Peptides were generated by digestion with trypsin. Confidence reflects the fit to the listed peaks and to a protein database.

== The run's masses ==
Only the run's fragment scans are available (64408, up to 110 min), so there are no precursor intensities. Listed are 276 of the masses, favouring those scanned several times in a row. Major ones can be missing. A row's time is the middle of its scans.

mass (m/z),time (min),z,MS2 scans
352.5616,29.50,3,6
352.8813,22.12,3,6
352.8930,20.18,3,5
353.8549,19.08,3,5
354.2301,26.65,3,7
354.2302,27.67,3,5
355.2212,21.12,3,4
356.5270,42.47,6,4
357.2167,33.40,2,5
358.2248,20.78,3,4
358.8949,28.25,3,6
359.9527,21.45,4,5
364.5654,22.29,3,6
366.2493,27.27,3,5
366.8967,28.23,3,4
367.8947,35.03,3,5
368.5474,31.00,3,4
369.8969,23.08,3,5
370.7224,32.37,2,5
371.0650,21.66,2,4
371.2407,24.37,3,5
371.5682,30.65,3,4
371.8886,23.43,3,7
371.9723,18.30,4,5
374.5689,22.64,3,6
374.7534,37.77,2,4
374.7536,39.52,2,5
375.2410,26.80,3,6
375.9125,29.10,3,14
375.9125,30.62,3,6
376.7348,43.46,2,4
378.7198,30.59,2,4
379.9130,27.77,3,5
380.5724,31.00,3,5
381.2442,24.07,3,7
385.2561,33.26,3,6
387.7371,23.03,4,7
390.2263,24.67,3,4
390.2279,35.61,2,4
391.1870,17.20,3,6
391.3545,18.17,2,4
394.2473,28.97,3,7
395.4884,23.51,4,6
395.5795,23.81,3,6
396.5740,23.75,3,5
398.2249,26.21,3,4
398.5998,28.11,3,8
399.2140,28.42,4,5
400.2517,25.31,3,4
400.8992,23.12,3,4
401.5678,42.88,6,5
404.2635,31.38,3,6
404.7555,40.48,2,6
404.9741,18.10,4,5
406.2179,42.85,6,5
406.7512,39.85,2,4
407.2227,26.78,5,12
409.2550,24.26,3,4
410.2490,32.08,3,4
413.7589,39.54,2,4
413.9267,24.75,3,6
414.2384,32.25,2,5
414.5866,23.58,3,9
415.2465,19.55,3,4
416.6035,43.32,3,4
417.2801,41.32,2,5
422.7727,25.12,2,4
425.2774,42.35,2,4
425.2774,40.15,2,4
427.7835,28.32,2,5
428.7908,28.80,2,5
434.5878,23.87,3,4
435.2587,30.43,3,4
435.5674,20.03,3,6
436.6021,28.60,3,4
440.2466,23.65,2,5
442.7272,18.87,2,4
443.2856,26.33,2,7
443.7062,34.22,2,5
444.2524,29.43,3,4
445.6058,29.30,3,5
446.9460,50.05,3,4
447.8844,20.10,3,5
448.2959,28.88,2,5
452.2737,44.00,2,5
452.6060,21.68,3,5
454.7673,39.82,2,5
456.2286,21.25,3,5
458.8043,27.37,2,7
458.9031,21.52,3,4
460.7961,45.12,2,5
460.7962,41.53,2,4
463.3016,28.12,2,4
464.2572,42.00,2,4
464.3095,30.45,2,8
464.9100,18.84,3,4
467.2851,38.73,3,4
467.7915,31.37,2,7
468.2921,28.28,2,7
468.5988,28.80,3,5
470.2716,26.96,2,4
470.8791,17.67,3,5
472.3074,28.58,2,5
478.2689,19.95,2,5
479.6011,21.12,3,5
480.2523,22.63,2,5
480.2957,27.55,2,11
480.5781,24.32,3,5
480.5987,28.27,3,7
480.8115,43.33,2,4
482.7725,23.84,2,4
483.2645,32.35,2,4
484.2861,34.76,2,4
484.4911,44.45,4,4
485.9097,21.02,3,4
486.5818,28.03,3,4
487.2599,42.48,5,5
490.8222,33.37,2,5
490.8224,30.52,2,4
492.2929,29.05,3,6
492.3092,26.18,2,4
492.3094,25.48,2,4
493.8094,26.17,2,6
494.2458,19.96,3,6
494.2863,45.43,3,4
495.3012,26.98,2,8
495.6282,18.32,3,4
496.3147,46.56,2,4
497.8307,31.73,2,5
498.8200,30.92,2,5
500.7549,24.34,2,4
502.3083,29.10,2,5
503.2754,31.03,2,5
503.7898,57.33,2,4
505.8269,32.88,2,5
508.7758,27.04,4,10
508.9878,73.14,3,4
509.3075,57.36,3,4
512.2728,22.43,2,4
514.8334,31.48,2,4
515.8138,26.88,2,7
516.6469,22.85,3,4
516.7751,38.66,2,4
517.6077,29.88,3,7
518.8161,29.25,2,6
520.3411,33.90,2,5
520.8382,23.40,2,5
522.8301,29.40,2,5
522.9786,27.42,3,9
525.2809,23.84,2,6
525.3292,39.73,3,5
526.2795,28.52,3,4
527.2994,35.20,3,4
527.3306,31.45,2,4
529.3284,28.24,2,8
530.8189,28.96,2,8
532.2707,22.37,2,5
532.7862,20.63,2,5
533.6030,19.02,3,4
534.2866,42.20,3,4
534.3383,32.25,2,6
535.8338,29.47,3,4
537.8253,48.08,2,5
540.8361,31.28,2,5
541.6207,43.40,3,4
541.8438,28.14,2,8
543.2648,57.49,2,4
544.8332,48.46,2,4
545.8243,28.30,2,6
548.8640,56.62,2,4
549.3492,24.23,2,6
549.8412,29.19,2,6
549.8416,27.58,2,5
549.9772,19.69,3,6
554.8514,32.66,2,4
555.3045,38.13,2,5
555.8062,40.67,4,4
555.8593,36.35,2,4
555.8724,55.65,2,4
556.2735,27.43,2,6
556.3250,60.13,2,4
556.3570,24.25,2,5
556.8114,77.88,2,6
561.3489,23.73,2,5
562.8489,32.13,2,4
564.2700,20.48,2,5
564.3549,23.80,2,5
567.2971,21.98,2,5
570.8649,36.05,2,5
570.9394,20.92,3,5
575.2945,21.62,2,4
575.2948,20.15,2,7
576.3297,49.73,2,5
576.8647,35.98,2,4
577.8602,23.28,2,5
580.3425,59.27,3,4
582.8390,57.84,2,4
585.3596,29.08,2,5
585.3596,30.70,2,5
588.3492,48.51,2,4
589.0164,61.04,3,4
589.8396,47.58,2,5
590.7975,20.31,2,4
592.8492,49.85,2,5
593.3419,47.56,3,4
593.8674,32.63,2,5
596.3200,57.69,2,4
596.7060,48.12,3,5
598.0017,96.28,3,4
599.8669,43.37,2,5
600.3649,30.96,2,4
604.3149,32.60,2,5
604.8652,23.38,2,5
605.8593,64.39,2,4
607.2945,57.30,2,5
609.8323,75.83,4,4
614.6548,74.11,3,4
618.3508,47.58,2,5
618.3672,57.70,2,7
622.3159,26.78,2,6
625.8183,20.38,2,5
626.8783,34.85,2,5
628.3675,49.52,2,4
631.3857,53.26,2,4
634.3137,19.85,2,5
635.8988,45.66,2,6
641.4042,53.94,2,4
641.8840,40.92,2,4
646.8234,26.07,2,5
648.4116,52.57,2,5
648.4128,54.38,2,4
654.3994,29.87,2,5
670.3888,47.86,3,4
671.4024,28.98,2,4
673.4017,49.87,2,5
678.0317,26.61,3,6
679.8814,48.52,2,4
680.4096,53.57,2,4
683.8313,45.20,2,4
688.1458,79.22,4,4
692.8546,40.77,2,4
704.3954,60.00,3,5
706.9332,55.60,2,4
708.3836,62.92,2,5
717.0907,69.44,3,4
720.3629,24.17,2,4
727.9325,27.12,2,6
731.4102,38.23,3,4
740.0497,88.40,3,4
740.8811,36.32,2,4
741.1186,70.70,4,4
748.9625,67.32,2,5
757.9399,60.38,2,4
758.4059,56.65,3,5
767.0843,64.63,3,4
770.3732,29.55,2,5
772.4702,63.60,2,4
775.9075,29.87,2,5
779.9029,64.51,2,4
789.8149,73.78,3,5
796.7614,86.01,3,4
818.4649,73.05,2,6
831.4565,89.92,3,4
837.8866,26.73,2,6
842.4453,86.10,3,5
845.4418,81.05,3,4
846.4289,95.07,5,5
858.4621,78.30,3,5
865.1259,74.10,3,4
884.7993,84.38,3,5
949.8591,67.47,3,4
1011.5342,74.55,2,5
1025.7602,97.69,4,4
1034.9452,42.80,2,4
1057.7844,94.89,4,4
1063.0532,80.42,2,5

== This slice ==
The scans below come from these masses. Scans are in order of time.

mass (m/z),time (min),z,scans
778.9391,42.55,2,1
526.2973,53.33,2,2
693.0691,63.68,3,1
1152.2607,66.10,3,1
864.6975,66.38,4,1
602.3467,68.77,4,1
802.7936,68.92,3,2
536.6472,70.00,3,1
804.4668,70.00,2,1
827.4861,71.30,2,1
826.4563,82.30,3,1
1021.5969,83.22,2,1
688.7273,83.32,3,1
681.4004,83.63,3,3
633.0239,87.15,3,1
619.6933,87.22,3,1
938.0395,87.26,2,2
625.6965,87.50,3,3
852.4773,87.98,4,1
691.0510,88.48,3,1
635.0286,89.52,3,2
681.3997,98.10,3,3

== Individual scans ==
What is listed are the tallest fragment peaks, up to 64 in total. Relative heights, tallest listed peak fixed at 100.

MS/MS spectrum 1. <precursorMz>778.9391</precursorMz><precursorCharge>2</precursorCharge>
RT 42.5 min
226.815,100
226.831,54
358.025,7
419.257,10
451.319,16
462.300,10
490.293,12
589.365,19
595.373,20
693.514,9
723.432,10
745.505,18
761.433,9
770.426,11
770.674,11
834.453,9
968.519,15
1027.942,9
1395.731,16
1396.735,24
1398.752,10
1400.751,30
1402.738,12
First choice: [TMTpro]-NAVNMQGSK[TMTpro], 0.99
Fragment assignments:
419.257 b1
451.319 y1
462.300 a2
490.293 b2
589.365 b3
595.373 y3
723.432 y4
770.426 parent-17^2
834.453 b5
968.519 y6

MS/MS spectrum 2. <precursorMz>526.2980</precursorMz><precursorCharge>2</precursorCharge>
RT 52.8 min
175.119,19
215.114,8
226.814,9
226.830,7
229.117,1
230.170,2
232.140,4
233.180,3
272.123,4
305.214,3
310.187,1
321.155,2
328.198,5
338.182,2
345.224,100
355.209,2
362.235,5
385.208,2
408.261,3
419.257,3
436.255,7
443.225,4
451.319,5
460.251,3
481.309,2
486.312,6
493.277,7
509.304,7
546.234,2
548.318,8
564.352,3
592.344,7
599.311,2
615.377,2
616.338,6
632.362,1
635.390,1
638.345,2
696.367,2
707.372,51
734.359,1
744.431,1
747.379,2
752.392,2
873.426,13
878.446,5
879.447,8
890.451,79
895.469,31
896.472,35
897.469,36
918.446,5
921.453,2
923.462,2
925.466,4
First choice: [TMTpro]-MGVDLGR, 0.99
Fragment assignments:
175.119 y1
215.114 y2-17
229.117 int DL
232.140 y2
272.123 int GVD
305.214 cleaved tag
328.198 y3-17
345.224 y3
385.208 int GVDL
408.261 a1
436.255 b1
443.225 y4-17
460.251 y4
493.277 b2
564.352 a3
592.344 b3
599.311 y6-17
616.338 y6
707.372 b4

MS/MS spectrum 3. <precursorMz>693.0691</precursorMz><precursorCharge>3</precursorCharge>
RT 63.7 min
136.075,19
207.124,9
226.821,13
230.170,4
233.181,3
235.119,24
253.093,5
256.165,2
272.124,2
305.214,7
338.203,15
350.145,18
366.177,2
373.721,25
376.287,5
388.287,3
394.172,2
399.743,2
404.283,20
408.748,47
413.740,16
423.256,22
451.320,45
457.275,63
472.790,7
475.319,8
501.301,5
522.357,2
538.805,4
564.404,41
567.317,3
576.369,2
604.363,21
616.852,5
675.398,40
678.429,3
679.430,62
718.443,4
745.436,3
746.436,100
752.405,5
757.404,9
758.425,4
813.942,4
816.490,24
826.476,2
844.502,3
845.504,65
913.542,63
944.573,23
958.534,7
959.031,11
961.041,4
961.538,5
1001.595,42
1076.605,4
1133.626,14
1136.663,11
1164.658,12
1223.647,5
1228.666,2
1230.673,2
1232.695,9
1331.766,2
First choice: [TMTpro]-VAEAAVVGYPHDIK[TMTpro], 0.99
Fragment assignments:
136.075 immonium Y
207.124 int PH-28
235.119 int PH
253.093 int HD
256.165 int VVG
272.124 int AEA
305.214 cleaved tag
350.145 int PHD
366.177 int HDI
376.287 a1
399.743 y4-18^2
404.283 b1
408.748 y4^2
451.320 y1
457.275 y5^2
475.319 b2
538.805 y6^2
564.404 y2
567.317 y7^2
576.369 a3
604.363 b3
616.852 y8^2
675.398 b4
679.430 y3
718.443 a5
746.436 b5
757.404 b12^2
813.942 b13^2
816.490 y4
845.504 b6
913.542 y5
944.573 b7
1001.595 b8
1076.605 y6
1133.626 y7
1136.663 a9
1164.658 b9
1232.695 y8
1331.766 y9

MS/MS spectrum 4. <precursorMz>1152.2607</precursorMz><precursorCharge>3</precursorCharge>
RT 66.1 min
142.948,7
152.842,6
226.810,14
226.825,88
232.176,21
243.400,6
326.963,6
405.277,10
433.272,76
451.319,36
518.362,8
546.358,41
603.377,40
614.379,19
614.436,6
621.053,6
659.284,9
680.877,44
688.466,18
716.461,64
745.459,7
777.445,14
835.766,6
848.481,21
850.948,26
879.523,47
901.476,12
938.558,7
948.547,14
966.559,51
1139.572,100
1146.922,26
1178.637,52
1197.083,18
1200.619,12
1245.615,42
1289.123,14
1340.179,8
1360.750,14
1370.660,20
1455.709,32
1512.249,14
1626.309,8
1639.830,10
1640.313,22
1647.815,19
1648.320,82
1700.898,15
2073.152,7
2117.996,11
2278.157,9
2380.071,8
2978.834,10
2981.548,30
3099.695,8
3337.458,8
First choice: [TMTpro]-QIGIYSPNGQQYTPQDREQVAYYK[TMTpro], 0.90
Fragment assignments:
405.277 a1
433.272 b1
451.319 y1
518.362 a2
546.358 b2
603.377 b3
614.379 y2
680.877 y8^2
688.466 a4
716.461 b4
777.445 y3
848.481 y4
850.948 y11^2
879.523 b5
901.476 y12^2
938.558 a6
948.547 b6-18
966.559 b6
1139.572 y16^2
1245.615 b19-18^2
1360.750 y8
1700.898 y11

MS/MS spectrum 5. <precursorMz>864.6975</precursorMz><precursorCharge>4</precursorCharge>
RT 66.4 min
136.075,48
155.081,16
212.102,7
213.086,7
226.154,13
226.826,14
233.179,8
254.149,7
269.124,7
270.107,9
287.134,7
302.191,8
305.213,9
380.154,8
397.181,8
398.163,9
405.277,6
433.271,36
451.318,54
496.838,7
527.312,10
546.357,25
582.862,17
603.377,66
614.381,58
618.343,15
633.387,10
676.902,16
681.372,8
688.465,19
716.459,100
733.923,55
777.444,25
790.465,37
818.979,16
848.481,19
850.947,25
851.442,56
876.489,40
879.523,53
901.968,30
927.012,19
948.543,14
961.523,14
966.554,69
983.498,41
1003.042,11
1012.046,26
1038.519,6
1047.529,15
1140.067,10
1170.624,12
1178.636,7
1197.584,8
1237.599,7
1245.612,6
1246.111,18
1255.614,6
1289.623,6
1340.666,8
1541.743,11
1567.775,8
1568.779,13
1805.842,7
Relative to scan 4, the neutral mass is about 1.00 Da heavier. Recurring here: scan 4's b3, b4, b5, b6, y1, y2, y3 and y4. Shifted by that mass, divided by the ion's charge: that scan's y8^2 to 681.372, y11^2 to 851.442, y12^2 to 901.968, y16^2 to 1140.067.
First choice: [TMTpro]-QIGIYSPNGQQYTPQDREQ[Deamidated]VAYYK[TMTpro], 0.80; alternatively [TMTpro]-QIGIYSPNGQQYTPQ[Deamidated]DREQVAYYK[TMTpro], 0.15
The doubt is over which residue is modified.
Fragment assignments (top candidate):
136.075 immonium Y
212.102 int PN
269.124 int PNG
305.213 cleaved tag
397.181 int PNGQ
405.277 a1
433.271 b1
451.318 y1
546.357 b2
603.377 b3
614.381 y2
681.372 y8^2
688.465 a4
716.459 b4
777.444 y3
848.481 y4
851.442 y11^2
879.523 b5
901.968 y12^2
948.543 b6-18
966.554 b6
983.498 y13^2
1038.519 y14-18^2
1047.529 y14^2
1140.067 y16^2
1245.612 y18^2
1246.111 b19-18^2

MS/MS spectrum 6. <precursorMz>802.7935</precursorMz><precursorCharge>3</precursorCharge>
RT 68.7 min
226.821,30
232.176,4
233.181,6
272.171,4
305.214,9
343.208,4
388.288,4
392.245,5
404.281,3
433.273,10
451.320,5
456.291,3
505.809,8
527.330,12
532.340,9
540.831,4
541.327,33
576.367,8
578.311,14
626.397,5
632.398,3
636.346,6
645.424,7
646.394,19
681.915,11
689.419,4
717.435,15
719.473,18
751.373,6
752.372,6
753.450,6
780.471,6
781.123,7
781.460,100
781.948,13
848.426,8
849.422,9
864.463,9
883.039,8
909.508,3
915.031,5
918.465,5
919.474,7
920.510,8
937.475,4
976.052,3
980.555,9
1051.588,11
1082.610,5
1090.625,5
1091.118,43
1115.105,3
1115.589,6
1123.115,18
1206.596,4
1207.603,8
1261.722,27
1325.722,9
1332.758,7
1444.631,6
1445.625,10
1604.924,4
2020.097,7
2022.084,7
First choice: [TMTpro]-SADK[TMTpro]APLAAEAM[Oxidation]GIIAPR, 0.99
Fragment assignments:
272.171 y2
305.214 cleaved tag
343.208 y3
392.245 b1
456.291 y4
505.809 b4^2
541.327 b5^2
578.311 b3
626.397 y6
646.394 b7^2
681.915 b8^2
717.435 b9^2
780.471 y8-64
781.460 parent-64^3
781.948 b10^2
883.039 y15-64^2
909.508 y9-64
915.031 y15^2
980.555 y10-64
1051.588 y11-64
1115.589 y11
1261.722 y13-64
1325.722 y13
1332.758 y14-64

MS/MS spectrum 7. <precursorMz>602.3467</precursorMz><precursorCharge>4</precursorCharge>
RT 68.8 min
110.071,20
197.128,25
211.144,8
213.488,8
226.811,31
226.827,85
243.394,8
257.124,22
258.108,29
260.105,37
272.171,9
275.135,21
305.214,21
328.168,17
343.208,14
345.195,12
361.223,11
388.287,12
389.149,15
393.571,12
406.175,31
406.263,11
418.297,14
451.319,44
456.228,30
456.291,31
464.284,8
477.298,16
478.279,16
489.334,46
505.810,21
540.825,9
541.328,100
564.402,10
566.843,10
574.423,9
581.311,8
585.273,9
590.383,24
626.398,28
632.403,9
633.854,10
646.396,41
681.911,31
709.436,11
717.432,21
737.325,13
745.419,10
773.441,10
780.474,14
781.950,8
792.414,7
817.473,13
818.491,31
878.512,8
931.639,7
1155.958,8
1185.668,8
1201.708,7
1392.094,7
The same neutral mass as scan 6, in a different charge state and at about the same time. The peaks in common include scan 6's b7^2, b8^2, b9^2, b10^2, y2, y3, y4 and y6.
First choice: [TMTpro]-SADK[TMTpro]APLAAEAM[Oxidation]GIIAPR, 0.99
Fragment assignments:
272.171 y2
305.214 cleaved tag
343.208 y3
456.291 y4
505.810 b4^2
541.328 b5^2
626.398 y6
646.396 b7^2
681.911 b8^2
709.436 y7-64
717.432 b9^2
780.474 y8-64
781.950 b10^2
817.473 b11^2

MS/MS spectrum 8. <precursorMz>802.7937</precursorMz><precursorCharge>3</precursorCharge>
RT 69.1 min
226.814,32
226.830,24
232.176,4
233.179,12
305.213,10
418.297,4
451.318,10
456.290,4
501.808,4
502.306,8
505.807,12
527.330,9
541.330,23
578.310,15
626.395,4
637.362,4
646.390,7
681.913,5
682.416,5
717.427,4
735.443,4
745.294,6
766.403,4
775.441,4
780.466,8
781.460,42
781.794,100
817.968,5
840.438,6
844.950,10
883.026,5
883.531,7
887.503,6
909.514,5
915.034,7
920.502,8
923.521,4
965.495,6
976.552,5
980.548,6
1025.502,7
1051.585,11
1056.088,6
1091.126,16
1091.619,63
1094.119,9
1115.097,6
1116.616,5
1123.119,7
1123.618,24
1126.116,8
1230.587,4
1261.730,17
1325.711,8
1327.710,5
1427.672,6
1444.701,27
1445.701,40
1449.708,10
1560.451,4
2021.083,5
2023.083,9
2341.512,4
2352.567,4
Same precursor as scan 6 and at about the same time. Recurring here: scan 6's b5^2, b7^2, b8^2, b9^2, y4, y6, y13 and y15^2.
First choice: [TMTpro]-SADK[TMTpro]APLAAEAM[Oxidation]GIIAPR, 0.90
Fragment assignments:
305.213 cleaved tag
456.290 y4
505.807 b4^2
541.330 b5^2
578.310 b3
626.395 y6
646.390 b7^2
681.913 b8^2
682.416 b8^2 iso1
717.427 b9^2
780.466 y8-64
781.460 parent-64^3
781.794 parent-64^3 iso1
883.026 y15-64^2
883.531 y15-64^2 iso1
909.514 y9-64
915.034 y15^2
980.548 y10-64
1051.585 y11-64
1116.616 b17^2
1325.711 y13

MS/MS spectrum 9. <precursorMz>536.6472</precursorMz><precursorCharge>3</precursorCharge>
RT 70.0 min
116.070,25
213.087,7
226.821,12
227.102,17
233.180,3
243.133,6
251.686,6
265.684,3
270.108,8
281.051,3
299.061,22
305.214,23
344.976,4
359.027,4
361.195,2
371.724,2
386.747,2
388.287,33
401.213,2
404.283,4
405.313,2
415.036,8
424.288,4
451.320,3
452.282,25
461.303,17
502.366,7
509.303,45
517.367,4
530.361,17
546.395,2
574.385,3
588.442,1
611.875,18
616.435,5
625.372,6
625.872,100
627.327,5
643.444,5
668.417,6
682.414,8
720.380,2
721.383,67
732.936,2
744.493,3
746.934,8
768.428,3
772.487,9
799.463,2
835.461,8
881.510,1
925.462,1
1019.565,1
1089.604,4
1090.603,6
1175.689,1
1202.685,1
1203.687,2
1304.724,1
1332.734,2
First choice: [TMTpro]-FGPDPK[TMTpro]LEP, 0.99
Fragment assignments:
116.070 y1
213.087 int PD
227.102 y2-18
243.133 int LE
270.108 int GPD
305.214 cleaved tag
386.747 y4-18^2
424.288 a1
452.282 b1
502.366 int PK[TMTpro]-28
509.303 b2
530.361 int PK[TMTpro]
546.395 int K[TMTpro]L
625.872 b6^2
643.444 int PK[TMTpro]L
682.414 b7^2
721.383 b4
746.934 b8^2
772.487 y4-18

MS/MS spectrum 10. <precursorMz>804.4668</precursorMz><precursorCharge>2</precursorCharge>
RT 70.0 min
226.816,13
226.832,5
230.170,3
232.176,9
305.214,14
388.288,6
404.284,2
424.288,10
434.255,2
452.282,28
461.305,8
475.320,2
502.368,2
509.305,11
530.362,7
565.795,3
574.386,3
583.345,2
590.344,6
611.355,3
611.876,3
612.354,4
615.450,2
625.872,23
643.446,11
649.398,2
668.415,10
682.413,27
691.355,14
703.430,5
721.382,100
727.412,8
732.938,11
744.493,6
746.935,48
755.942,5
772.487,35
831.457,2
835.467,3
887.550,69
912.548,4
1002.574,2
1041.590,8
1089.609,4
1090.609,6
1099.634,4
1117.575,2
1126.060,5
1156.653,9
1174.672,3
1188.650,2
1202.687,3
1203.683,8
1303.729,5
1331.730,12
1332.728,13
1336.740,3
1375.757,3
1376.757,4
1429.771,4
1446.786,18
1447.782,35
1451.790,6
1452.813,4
Same neutral mass as scan 9, at another charge and at about the same time. The peaks in common include that scan's b1, b2, b4, b6^2, b7^2 and b8^2.
First choice: [TMTpro]-FGPDPK[TMTpro]LEP, 0.99
Fragment assignments:
305.214 cleaved tag
424.288 a1
452.282 b1
502.368 int PK[TMTpro]-28
509.305 b2
530.362 int PK[TMTpro]
625.872 b6^2
643.446 int PK[TMTpro]L
682.413 b7^2
721.382 b4
746.935 b8^2
772.487 y4-18
887.550 y5
1002.574 y6
1099.634 y7
1156.653 y8

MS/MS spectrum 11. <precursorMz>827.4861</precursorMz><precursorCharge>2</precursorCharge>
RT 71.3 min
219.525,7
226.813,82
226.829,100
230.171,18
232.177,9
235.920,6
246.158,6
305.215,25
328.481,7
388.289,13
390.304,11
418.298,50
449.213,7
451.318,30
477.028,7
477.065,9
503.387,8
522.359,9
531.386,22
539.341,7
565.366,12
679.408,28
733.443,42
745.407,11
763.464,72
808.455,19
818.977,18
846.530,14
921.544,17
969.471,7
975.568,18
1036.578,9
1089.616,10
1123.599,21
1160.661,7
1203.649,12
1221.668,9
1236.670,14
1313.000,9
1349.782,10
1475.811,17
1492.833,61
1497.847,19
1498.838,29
First choice: [TMTpro]-LISDLENNK[TMTpro], 0.99
Fragment assignments:
305.215 cleaved tag
390.304 a1
418.298 b1
451.318 y1
503.387 a2
531.386 b2
565.366 y2
679.408 y3
733.443 b4
808.455 y4
818.977 parent-17^2
846.530 b5
921.544 y5
975.568 b6
1036.578 y6
1089.616 b7
1123.599 y7
1203.649 b8
1236.670 y8

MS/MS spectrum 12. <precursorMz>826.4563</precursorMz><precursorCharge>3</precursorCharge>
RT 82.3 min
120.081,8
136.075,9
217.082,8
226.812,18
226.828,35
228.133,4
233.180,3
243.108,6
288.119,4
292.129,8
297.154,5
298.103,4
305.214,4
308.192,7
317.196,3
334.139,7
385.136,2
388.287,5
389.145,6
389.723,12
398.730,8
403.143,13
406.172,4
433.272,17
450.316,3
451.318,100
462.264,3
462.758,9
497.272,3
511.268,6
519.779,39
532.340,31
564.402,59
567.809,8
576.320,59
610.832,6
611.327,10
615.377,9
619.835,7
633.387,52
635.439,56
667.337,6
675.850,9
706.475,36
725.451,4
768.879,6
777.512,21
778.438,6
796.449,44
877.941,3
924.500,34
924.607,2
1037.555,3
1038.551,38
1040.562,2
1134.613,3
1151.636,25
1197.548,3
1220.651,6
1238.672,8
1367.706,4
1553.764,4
First choice: [TMTpro]-QVTYQNLSEADFAAALK[TMTpro], 0.99
Fragment assignments:
120.081 immonium F
136.075 immonium Y
217.082 int SE
228.133 int NL
243.108 int QN
288.119 int SEA
292.129 int YQ
305.214 cleaved tag
334.139 int ADF
403.143 int SEAD
406.172 int YQN
433.272 b1
451.318 y1
532.340 b2
564.402 y2
615.377 b3-18
633.387 b3
635.439 y3
706.475 y4
777.512 y5
778.438 b4-18
796.449 b4
924.500 b5
1038.551 b6
1134.613 b7-17
1151.636 b7
1220.651 b8-18
1238.672 b8
1367.706 b9
1553.764 b11

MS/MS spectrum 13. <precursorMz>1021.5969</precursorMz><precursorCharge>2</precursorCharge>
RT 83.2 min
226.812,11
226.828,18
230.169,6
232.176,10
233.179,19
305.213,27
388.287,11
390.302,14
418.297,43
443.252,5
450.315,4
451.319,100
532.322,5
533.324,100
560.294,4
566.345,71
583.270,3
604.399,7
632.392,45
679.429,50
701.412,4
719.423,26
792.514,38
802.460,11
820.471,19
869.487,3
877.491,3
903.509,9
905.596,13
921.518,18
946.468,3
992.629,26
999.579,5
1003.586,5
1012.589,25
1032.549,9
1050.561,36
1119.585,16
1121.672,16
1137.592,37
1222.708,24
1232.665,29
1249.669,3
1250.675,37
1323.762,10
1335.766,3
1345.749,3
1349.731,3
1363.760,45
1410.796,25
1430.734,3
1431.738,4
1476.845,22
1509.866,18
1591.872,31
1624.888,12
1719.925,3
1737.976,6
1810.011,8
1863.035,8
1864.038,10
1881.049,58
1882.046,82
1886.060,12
First choice: [TMTpro]-LDVSTTESLLIDK[TMTpro], 0.99
Fragment assignments:
305.213 cleaved tag
390.302 a1
418.297 b1
451.319 y1
533.324 b2
566.345 y2
604.399 a3
632.392 b3
679.429 y3
701.412 b4-18
719.423 b4
792.514 y4
802.460 b5-18
820.471 b5
903.509 b6-18
905.596 y5
921.518 b6
992.629 y6
1012.589 parent-18^2
1032.549 b7-18
1050.561 b7
1119.585 b8-18
1121.672 y7
1137.592 b8
1222.708 y8
1232.665 b9-18
1250.675 b9
1323.762 y9
1335.766 a10
1345.749 b10-18
1363.760 b10
1410.796 y10
1476.845 b11
1509.866 y11
1591.872 b12
1624.888 y12

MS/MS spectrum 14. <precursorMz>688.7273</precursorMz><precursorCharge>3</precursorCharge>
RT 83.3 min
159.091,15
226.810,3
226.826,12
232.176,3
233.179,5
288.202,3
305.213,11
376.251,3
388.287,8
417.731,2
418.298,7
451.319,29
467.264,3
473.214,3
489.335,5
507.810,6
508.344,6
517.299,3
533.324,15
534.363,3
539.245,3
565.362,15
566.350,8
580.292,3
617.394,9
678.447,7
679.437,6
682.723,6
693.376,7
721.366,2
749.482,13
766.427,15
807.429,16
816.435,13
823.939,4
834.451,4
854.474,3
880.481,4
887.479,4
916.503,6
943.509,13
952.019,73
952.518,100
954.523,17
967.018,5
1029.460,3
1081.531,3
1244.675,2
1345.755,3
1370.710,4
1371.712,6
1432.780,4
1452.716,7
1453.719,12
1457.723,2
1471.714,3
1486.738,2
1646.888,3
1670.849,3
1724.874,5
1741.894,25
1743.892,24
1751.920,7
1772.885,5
Compared with scan 13, this peptide measures about 21.98 Da heavier. The peaks in common include scan 13's b1, b2, y1, y2 and y3. Moved by the same mass: that scan's y9 to 1345.755, y10 to 1432.780, y12 to 1646.888.
First choice: [TMTpro]-LDVSTTESLLIDK[TMTpro] + a sodium ion in place of a proton (+21.982 Da) (site open), 0.90
Fragment assignments:
305.213 cleaved tag
418.298 b1
451.319 y1
533.324 b2
566.350 y2
679.437 y3
682.723 parent-18^3
766.427 y11^2
823.939 y12^2
1345.755 y9
1432.780 y10
1646.888 y12

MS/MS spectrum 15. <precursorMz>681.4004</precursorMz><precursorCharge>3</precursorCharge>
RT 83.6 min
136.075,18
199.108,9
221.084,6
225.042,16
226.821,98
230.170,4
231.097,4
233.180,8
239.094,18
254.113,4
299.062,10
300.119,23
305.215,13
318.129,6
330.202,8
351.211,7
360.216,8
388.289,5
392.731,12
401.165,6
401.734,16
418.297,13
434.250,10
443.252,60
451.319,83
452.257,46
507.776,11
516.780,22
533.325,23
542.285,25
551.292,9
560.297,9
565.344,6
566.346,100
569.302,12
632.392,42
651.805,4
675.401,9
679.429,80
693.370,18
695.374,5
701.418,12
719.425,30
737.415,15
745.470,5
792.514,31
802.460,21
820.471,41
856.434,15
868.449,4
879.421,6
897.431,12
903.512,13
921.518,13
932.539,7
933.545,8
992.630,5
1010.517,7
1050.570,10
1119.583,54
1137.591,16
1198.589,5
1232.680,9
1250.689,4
Same neutral mass as scan 13, in a different charge state and at about the same time. The peaks in common include scan 13's b7, b8, b9, y1, y2, y3, y4 and y6.
First choice: [TMTpro]-LDVSTTESLLIDK[TMTpro], 0.99
Fragment assignments:
231.097 int TE
300.119 int TES-18
305.215 cleaved tag
318.129 int TES
418.297 b1
443.252 int ESLL
451.319 y1
533.325 b2
566.346 y2
632.392 b3
675.401 parent-18^3
679.429 y3
701.418 b4-18
719.425 b4
792.514 y4
802.460 b5-18
820.471 b5
903.512 b6-18
921.518 b6
992.630 y6
1050.570 b7
1119.583 b8-18
1137.591 b8
1250.689 b9

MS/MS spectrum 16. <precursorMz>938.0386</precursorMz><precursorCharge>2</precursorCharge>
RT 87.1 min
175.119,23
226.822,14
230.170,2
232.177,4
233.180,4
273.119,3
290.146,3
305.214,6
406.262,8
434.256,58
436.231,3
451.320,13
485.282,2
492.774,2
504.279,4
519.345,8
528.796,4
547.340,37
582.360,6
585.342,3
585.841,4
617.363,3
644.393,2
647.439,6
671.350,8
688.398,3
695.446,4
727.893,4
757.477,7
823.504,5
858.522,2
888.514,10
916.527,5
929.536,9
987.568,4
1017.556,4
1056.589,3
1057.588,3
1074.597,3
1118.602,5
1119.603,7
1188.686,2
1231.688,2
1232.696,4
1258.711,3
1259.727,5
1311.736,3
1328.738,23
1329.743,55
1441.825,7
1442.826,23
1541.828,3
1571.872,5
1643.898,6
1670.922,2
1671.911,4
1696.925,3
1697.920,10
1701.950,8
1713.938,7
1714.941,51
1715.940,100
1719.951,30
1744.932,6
First choice: [TMTpro]-ELPLTESLALTIDR, 0.99
Fragment assignments:
175.119 y1
273.119 y2-17
290.146 y2
305.214 cleaved tag
406.262 a1
434.256 b1
504.279 y4
519.345 a2
547.340 b2
617.363 y5
644.393 b3
688.398 y6
757.477 b4
858.522 b5
888.514 y8
987.568 b6
1017.556 y9
1056.589 b7-18
1057.588 b7-18 iso1
1074.597 b7
1118.602 y10
1231.688 y11
1258.711 b9
1328.738 y12
1441.825 y13

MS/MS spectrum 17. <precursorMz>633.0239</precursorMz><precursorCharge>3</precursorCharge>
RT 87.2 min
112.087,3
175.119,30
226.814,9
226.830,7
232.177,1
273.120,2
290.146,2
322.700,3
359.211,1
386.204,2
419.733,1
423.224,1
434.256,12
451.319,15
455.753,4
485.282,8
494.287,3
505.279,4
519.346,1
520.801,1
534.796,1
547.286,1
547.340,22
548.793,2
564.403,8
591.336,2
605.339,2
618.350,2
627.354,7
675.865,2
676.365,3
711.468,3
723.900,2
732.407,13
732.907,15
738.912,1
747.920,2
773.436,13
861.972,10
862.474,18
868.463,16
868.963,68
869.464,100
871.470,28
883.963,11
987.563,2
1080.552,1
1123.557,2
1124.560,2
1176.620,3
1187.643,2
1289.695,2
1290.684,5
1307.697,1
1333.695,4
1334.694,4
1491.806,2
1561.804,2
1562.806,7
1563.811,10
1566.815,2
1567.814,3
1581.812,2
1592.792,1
First choice: unknown

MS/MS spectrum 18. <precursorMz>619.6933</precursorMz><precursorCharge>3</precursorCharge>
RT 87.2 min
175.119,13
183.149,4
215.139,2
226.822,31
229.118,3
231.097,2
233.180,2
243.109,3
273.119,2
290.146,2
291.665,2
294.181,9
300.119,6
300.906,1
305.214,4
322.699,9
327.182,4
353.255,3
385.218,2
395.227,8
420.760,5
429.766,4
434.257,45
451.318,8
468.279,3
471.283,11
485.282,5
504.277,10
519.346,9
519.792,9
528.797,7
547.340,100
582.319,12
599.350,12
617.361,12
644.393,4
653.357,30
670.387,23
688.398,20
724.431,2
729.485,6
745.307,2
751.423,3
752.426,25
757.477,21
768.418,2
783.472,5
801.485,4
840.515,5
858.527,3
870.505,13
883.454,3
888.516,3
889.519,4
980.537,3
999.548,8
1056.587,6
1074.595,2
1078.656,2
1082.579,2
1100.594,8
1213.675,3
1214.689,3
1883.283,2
Relative to scan 16, this peptide measures about 18.00 Da lighter. Recurring here: scan 16's b4, b5, y1, y2, y4, y5, y6 and y8. Shifted by that mass: scan 16's b7 to 1056.587, y9 to 999.548, y10 to 1100.594, y11 to 1213.675.
First choice: [TMTpro]-ELPLTE[Dehydrated]SLALTIDR, 0.65; alternatively [TMTpro]-ELPLTES[Dehydrated]LALTIDR, 0.15; alternatively [TMTpro]-ELPLT[Dehydrated]ESLALTIDR, 0.05
The doubt is over which residue is modified.
Fragment assignments (top candidate):
175.119 y1
215.139 int LT
229.118 int ID
273.119 y2-17
290.146 y2
300.119 int TE[Dehydrated]S
305.214 cleaved tag
385.218 y3-18
434.257 b1
504.277 y4
519.346 a2
547.340 b2
599.350 y5-18
617.361 y5
644.393 b3
670.387 y6-18
688.398 y6
729.485 a4
757.477 b4
783.472 y7-18
801.485 y7
840.515 b5-18
858.527 b5
870.505 y8-18
888.516 y8
999.548 y9
1056.587 b7
1082.579 y10-18
1100.594 y10
1213.675 y11

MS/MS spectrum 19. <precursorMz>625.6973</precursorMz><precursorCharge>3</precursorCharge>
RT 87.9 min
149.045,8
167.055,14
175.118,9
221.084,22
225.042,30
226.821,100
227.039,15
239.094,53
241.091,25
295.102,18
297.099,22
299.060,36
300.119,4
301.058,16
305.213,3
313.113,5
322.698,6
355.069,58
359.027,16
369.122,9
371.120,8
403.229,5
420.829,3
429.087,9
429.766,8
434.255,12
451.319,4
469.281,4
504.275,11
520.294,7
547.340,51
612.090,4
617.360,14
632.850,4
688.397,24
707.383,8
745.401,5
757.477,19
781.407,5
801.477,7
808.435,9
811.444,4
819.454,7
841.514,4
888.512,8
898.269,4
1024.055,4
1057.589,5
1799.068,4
The same neutral mass as scan 16, at another charge. The peaks in common include that scan's b1, b2, b4, y1, y4, y5, y6 and y8.
First choice: [TMTpro]-ELPLTESLALTIDR, 0.99
Fragment assignments:
175.118 y1
305.213 cleaved tag
403.229 y3
434.255 b1
504.275 y4
547.340 b2
617.360 y5
688.397 y6
757.477 b4
801.477 y7
888.512 y8

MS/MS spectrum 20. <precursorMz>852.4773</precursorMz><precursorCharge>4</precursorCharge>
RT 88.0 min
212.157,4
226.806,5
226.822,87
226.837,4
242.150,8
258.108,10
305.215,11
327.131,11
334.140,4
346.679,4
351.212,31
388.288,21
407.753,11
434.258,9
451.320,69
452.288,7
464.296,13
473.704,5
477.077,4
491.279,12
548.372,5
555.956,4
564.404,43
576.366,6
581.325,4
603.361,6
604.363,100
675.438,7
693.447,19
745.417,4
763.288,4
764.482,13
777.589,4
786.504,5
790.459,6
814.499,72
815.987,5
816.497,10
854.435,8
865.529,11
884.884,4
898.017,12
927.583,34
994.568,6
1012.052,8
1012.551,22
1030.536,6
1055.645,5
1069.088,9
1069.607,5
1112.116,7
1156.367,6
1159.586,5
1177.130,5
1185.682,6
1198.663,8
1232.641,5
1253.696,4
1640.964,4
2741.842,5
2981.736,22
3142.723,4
First choice: [TMTpro]-EGLPLLQESLNDYK[TMTpro]GFETAEIK[TMTpro], 0.99
Fragment assignments:
242.150 int LQ
258.108 int QE
305.215 cleaved tag
334.140 int GFE
434.258 b1
451.320 y1
452.288 int PLLQ
491.279 b2
564.404 y2
576.366 a3
604.363 b3
675.438 y3-18
693.447 y3
764.482 y4
786.504 a5
814.499 b5
815.987 y9^2
865.529 y5
927.583 b6
994.568 y6
1012.052 y12^2
1055.645 b7
1112.116 y14^2
1198.663 y8
1253.696 b9-18

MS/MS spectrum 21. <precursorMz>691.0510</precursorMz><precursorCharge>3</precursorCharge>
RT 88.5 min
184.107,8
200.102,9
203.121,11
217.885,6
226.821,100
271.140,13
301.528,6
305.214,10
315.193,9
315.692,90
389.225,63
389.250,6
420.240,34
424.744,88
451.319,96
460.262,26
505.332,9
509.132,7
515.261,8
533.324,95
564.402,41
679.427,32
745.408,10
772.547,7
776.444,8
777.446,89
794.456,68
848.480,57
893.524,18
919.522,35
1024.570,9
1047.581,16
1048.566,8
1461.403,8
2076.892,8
First choice: [TMTpro]-DLPFAAQMVDDLK[TMTpro], 0.99
Fragment assignments:
200.102 int AQ
271.140 int AAQ
305.214 cleaved tag
420.240 b1
451.319 y1
505.332 a2
515.261 int PFAAQ
533.324 b2
564.402 y2
679.427 y3
776.444 y4-18
777.446 b4
794.456 y4
848.480 b5
893.524 y5
919.522 b6
1024.570 y6
1047.581 b7

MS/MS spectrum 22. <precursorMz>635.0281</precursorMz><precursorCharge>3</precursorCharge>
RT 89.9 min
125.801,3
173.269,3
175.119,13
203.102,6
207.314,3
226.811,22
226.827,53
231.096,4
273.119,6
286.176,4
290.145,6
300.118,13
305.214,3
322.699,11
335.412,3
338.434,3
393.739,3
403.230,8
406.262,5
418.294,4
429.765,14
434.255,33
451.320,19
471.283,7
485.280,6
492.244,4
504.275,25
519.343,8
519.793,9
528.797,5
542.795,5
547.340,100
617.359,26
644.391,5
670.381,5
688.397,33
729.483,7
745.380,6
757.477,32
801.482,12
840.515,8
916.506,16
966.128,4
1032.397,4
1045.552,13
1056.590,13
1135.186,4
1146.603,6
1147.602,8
Compared with scan 19, the neutral mass is about 27.99 Da heavier. The peaks in common include scan 19's b2, b4, y1, y3, y4, y5, y6 and y7. Shifted by that mass: that scan's y8 to 916.506.
First choice: [TMTpro]-ELPLTES[Formyl]LALTIDR, 0.90
Fragment assignments:
175.119 y1
203.102 int TE-28
231.096 int TE
273.119 y2-17
286.176 int ALT
290.145 y2
305.214 cleaved tag
403.230 y3
406.262 a1
434.255 b1
504.275 y4
519.343 a2
547.340 b2
617.359 y5
644.391 b3
670.381 y6-18
688.397 y6
729.483 a4
757.477 b4
801.482 y7
840.515 b5-18
916.506 y8
1045.552 y9
1146.603 y10
1147.602 y10 iso1

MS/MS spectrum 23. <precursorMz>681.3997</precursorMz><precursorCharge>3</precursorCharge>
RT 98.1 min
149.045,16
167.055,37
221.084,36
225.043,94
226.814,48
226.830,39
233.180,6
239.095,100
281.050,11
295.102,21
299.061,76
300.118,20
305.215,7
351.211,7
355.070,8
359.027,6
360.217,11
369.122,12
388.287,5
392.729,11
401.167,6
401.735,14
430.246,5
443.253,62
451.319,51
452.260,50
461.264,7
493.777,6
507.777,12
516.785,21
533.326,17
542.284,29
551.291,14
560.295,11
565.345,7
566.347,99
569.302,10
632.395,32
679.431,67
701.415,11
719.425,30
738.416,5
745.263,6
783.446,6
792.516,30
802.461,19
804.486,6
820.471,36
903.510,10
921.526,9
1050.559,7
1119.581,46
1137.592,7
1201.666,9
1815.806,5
Same neutral mass as scan 13, in a different charge state, but 15 min later. Shared peaks include scan 13's b5, b6, b7, b8, y1, y2, y3 and y4.
First choice: [TMTpro]-LDVSTTESLLIDK[TMTpro], 0.99
Fragment assignments:
305.215 cleaved tag
443.253 int ESLL
451.319 y1
533.326 b2
566.347 y2
632.395 b3
679.431 y3
701.415 b4-18
719.425 b4
792.516 y4
802.461 b5-18
820.471 b5
903.510 b6-18
921.526 b6
1050.559 b7
1119.581 b8-18
1137.592 b8

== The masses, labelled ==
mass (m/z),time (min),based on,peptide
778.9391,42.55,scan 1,[TMTpro]-NAVNMQGSK[TMTpro]
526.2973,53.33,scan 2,[TMTpro]-MGVDLGR
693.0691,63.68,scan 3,[TMTpro]-VAEAAVVGYPHDIK[TMTpro]
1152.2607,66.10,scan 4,[TMTpro]-QIGIYSPNGQQYTPQDREQVAYYK[TMTpro]
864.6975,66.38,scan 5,[TMTpro]-QIGIYSPNGQQYTPQDREQ[Deamidated]VAYYK[TMTpro] (site uncertain)
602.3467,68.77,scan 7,[TMTpro]-SADK[TMTpro]APLAAEAM[Oxidation]GIIAPR
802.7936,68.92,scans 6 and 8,[TMTpro]-SADK[TMTpro]APLAAEAM[Oxidation]GIIAPR
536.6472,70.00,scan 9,[TMTpro]-FGPDPK[TMTpro]LEP
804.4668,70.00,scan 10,[TMTpro]-FGPDPK[TMTpro]LEP
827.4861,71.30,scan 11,[TMTpro]-LISDLENNK[TMTpro]
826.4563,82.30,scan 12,[TMTpro]-QVTYQNLSEADFAAALK[TMTpro]
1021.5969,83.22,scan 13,[TMTpro]-LDVSTTESLLIDK[TMTpro]
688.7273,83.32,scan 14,"[TMTpro]-LDVSTTESLLIDK[TMTpro] and a sodium ion in place of a proton (+21.982 Da), position not fixed by the fragments"
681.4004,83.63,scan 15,[TMTpro]-LDVSTTESLLIDK[TMTpro]
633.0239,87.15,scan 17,not assigned
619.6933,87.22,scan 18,[TMTpro]-ELPLTE[Dehydrated]SLALTIDR (site uncertain)
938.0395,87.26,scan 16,[TMTpro]-ELPLTESLALTIDR
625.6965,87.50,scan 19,[TMTpro]-ELPLTESLALTIDR
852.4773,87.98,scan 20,[TMTpro]-EGLPLLQESLNDYK[TMTpro]GFETAEIK[TMTpro]
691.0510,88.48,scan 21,[TMTpro]-DLPFAAQMVDDLK[TMTpro]
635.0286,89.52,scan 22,[TMTpro]-ELPLTES[Formyl]LALTIDR
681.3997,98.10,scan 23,[TMTpro]-LDVSTTESLLIDK[TMTpro]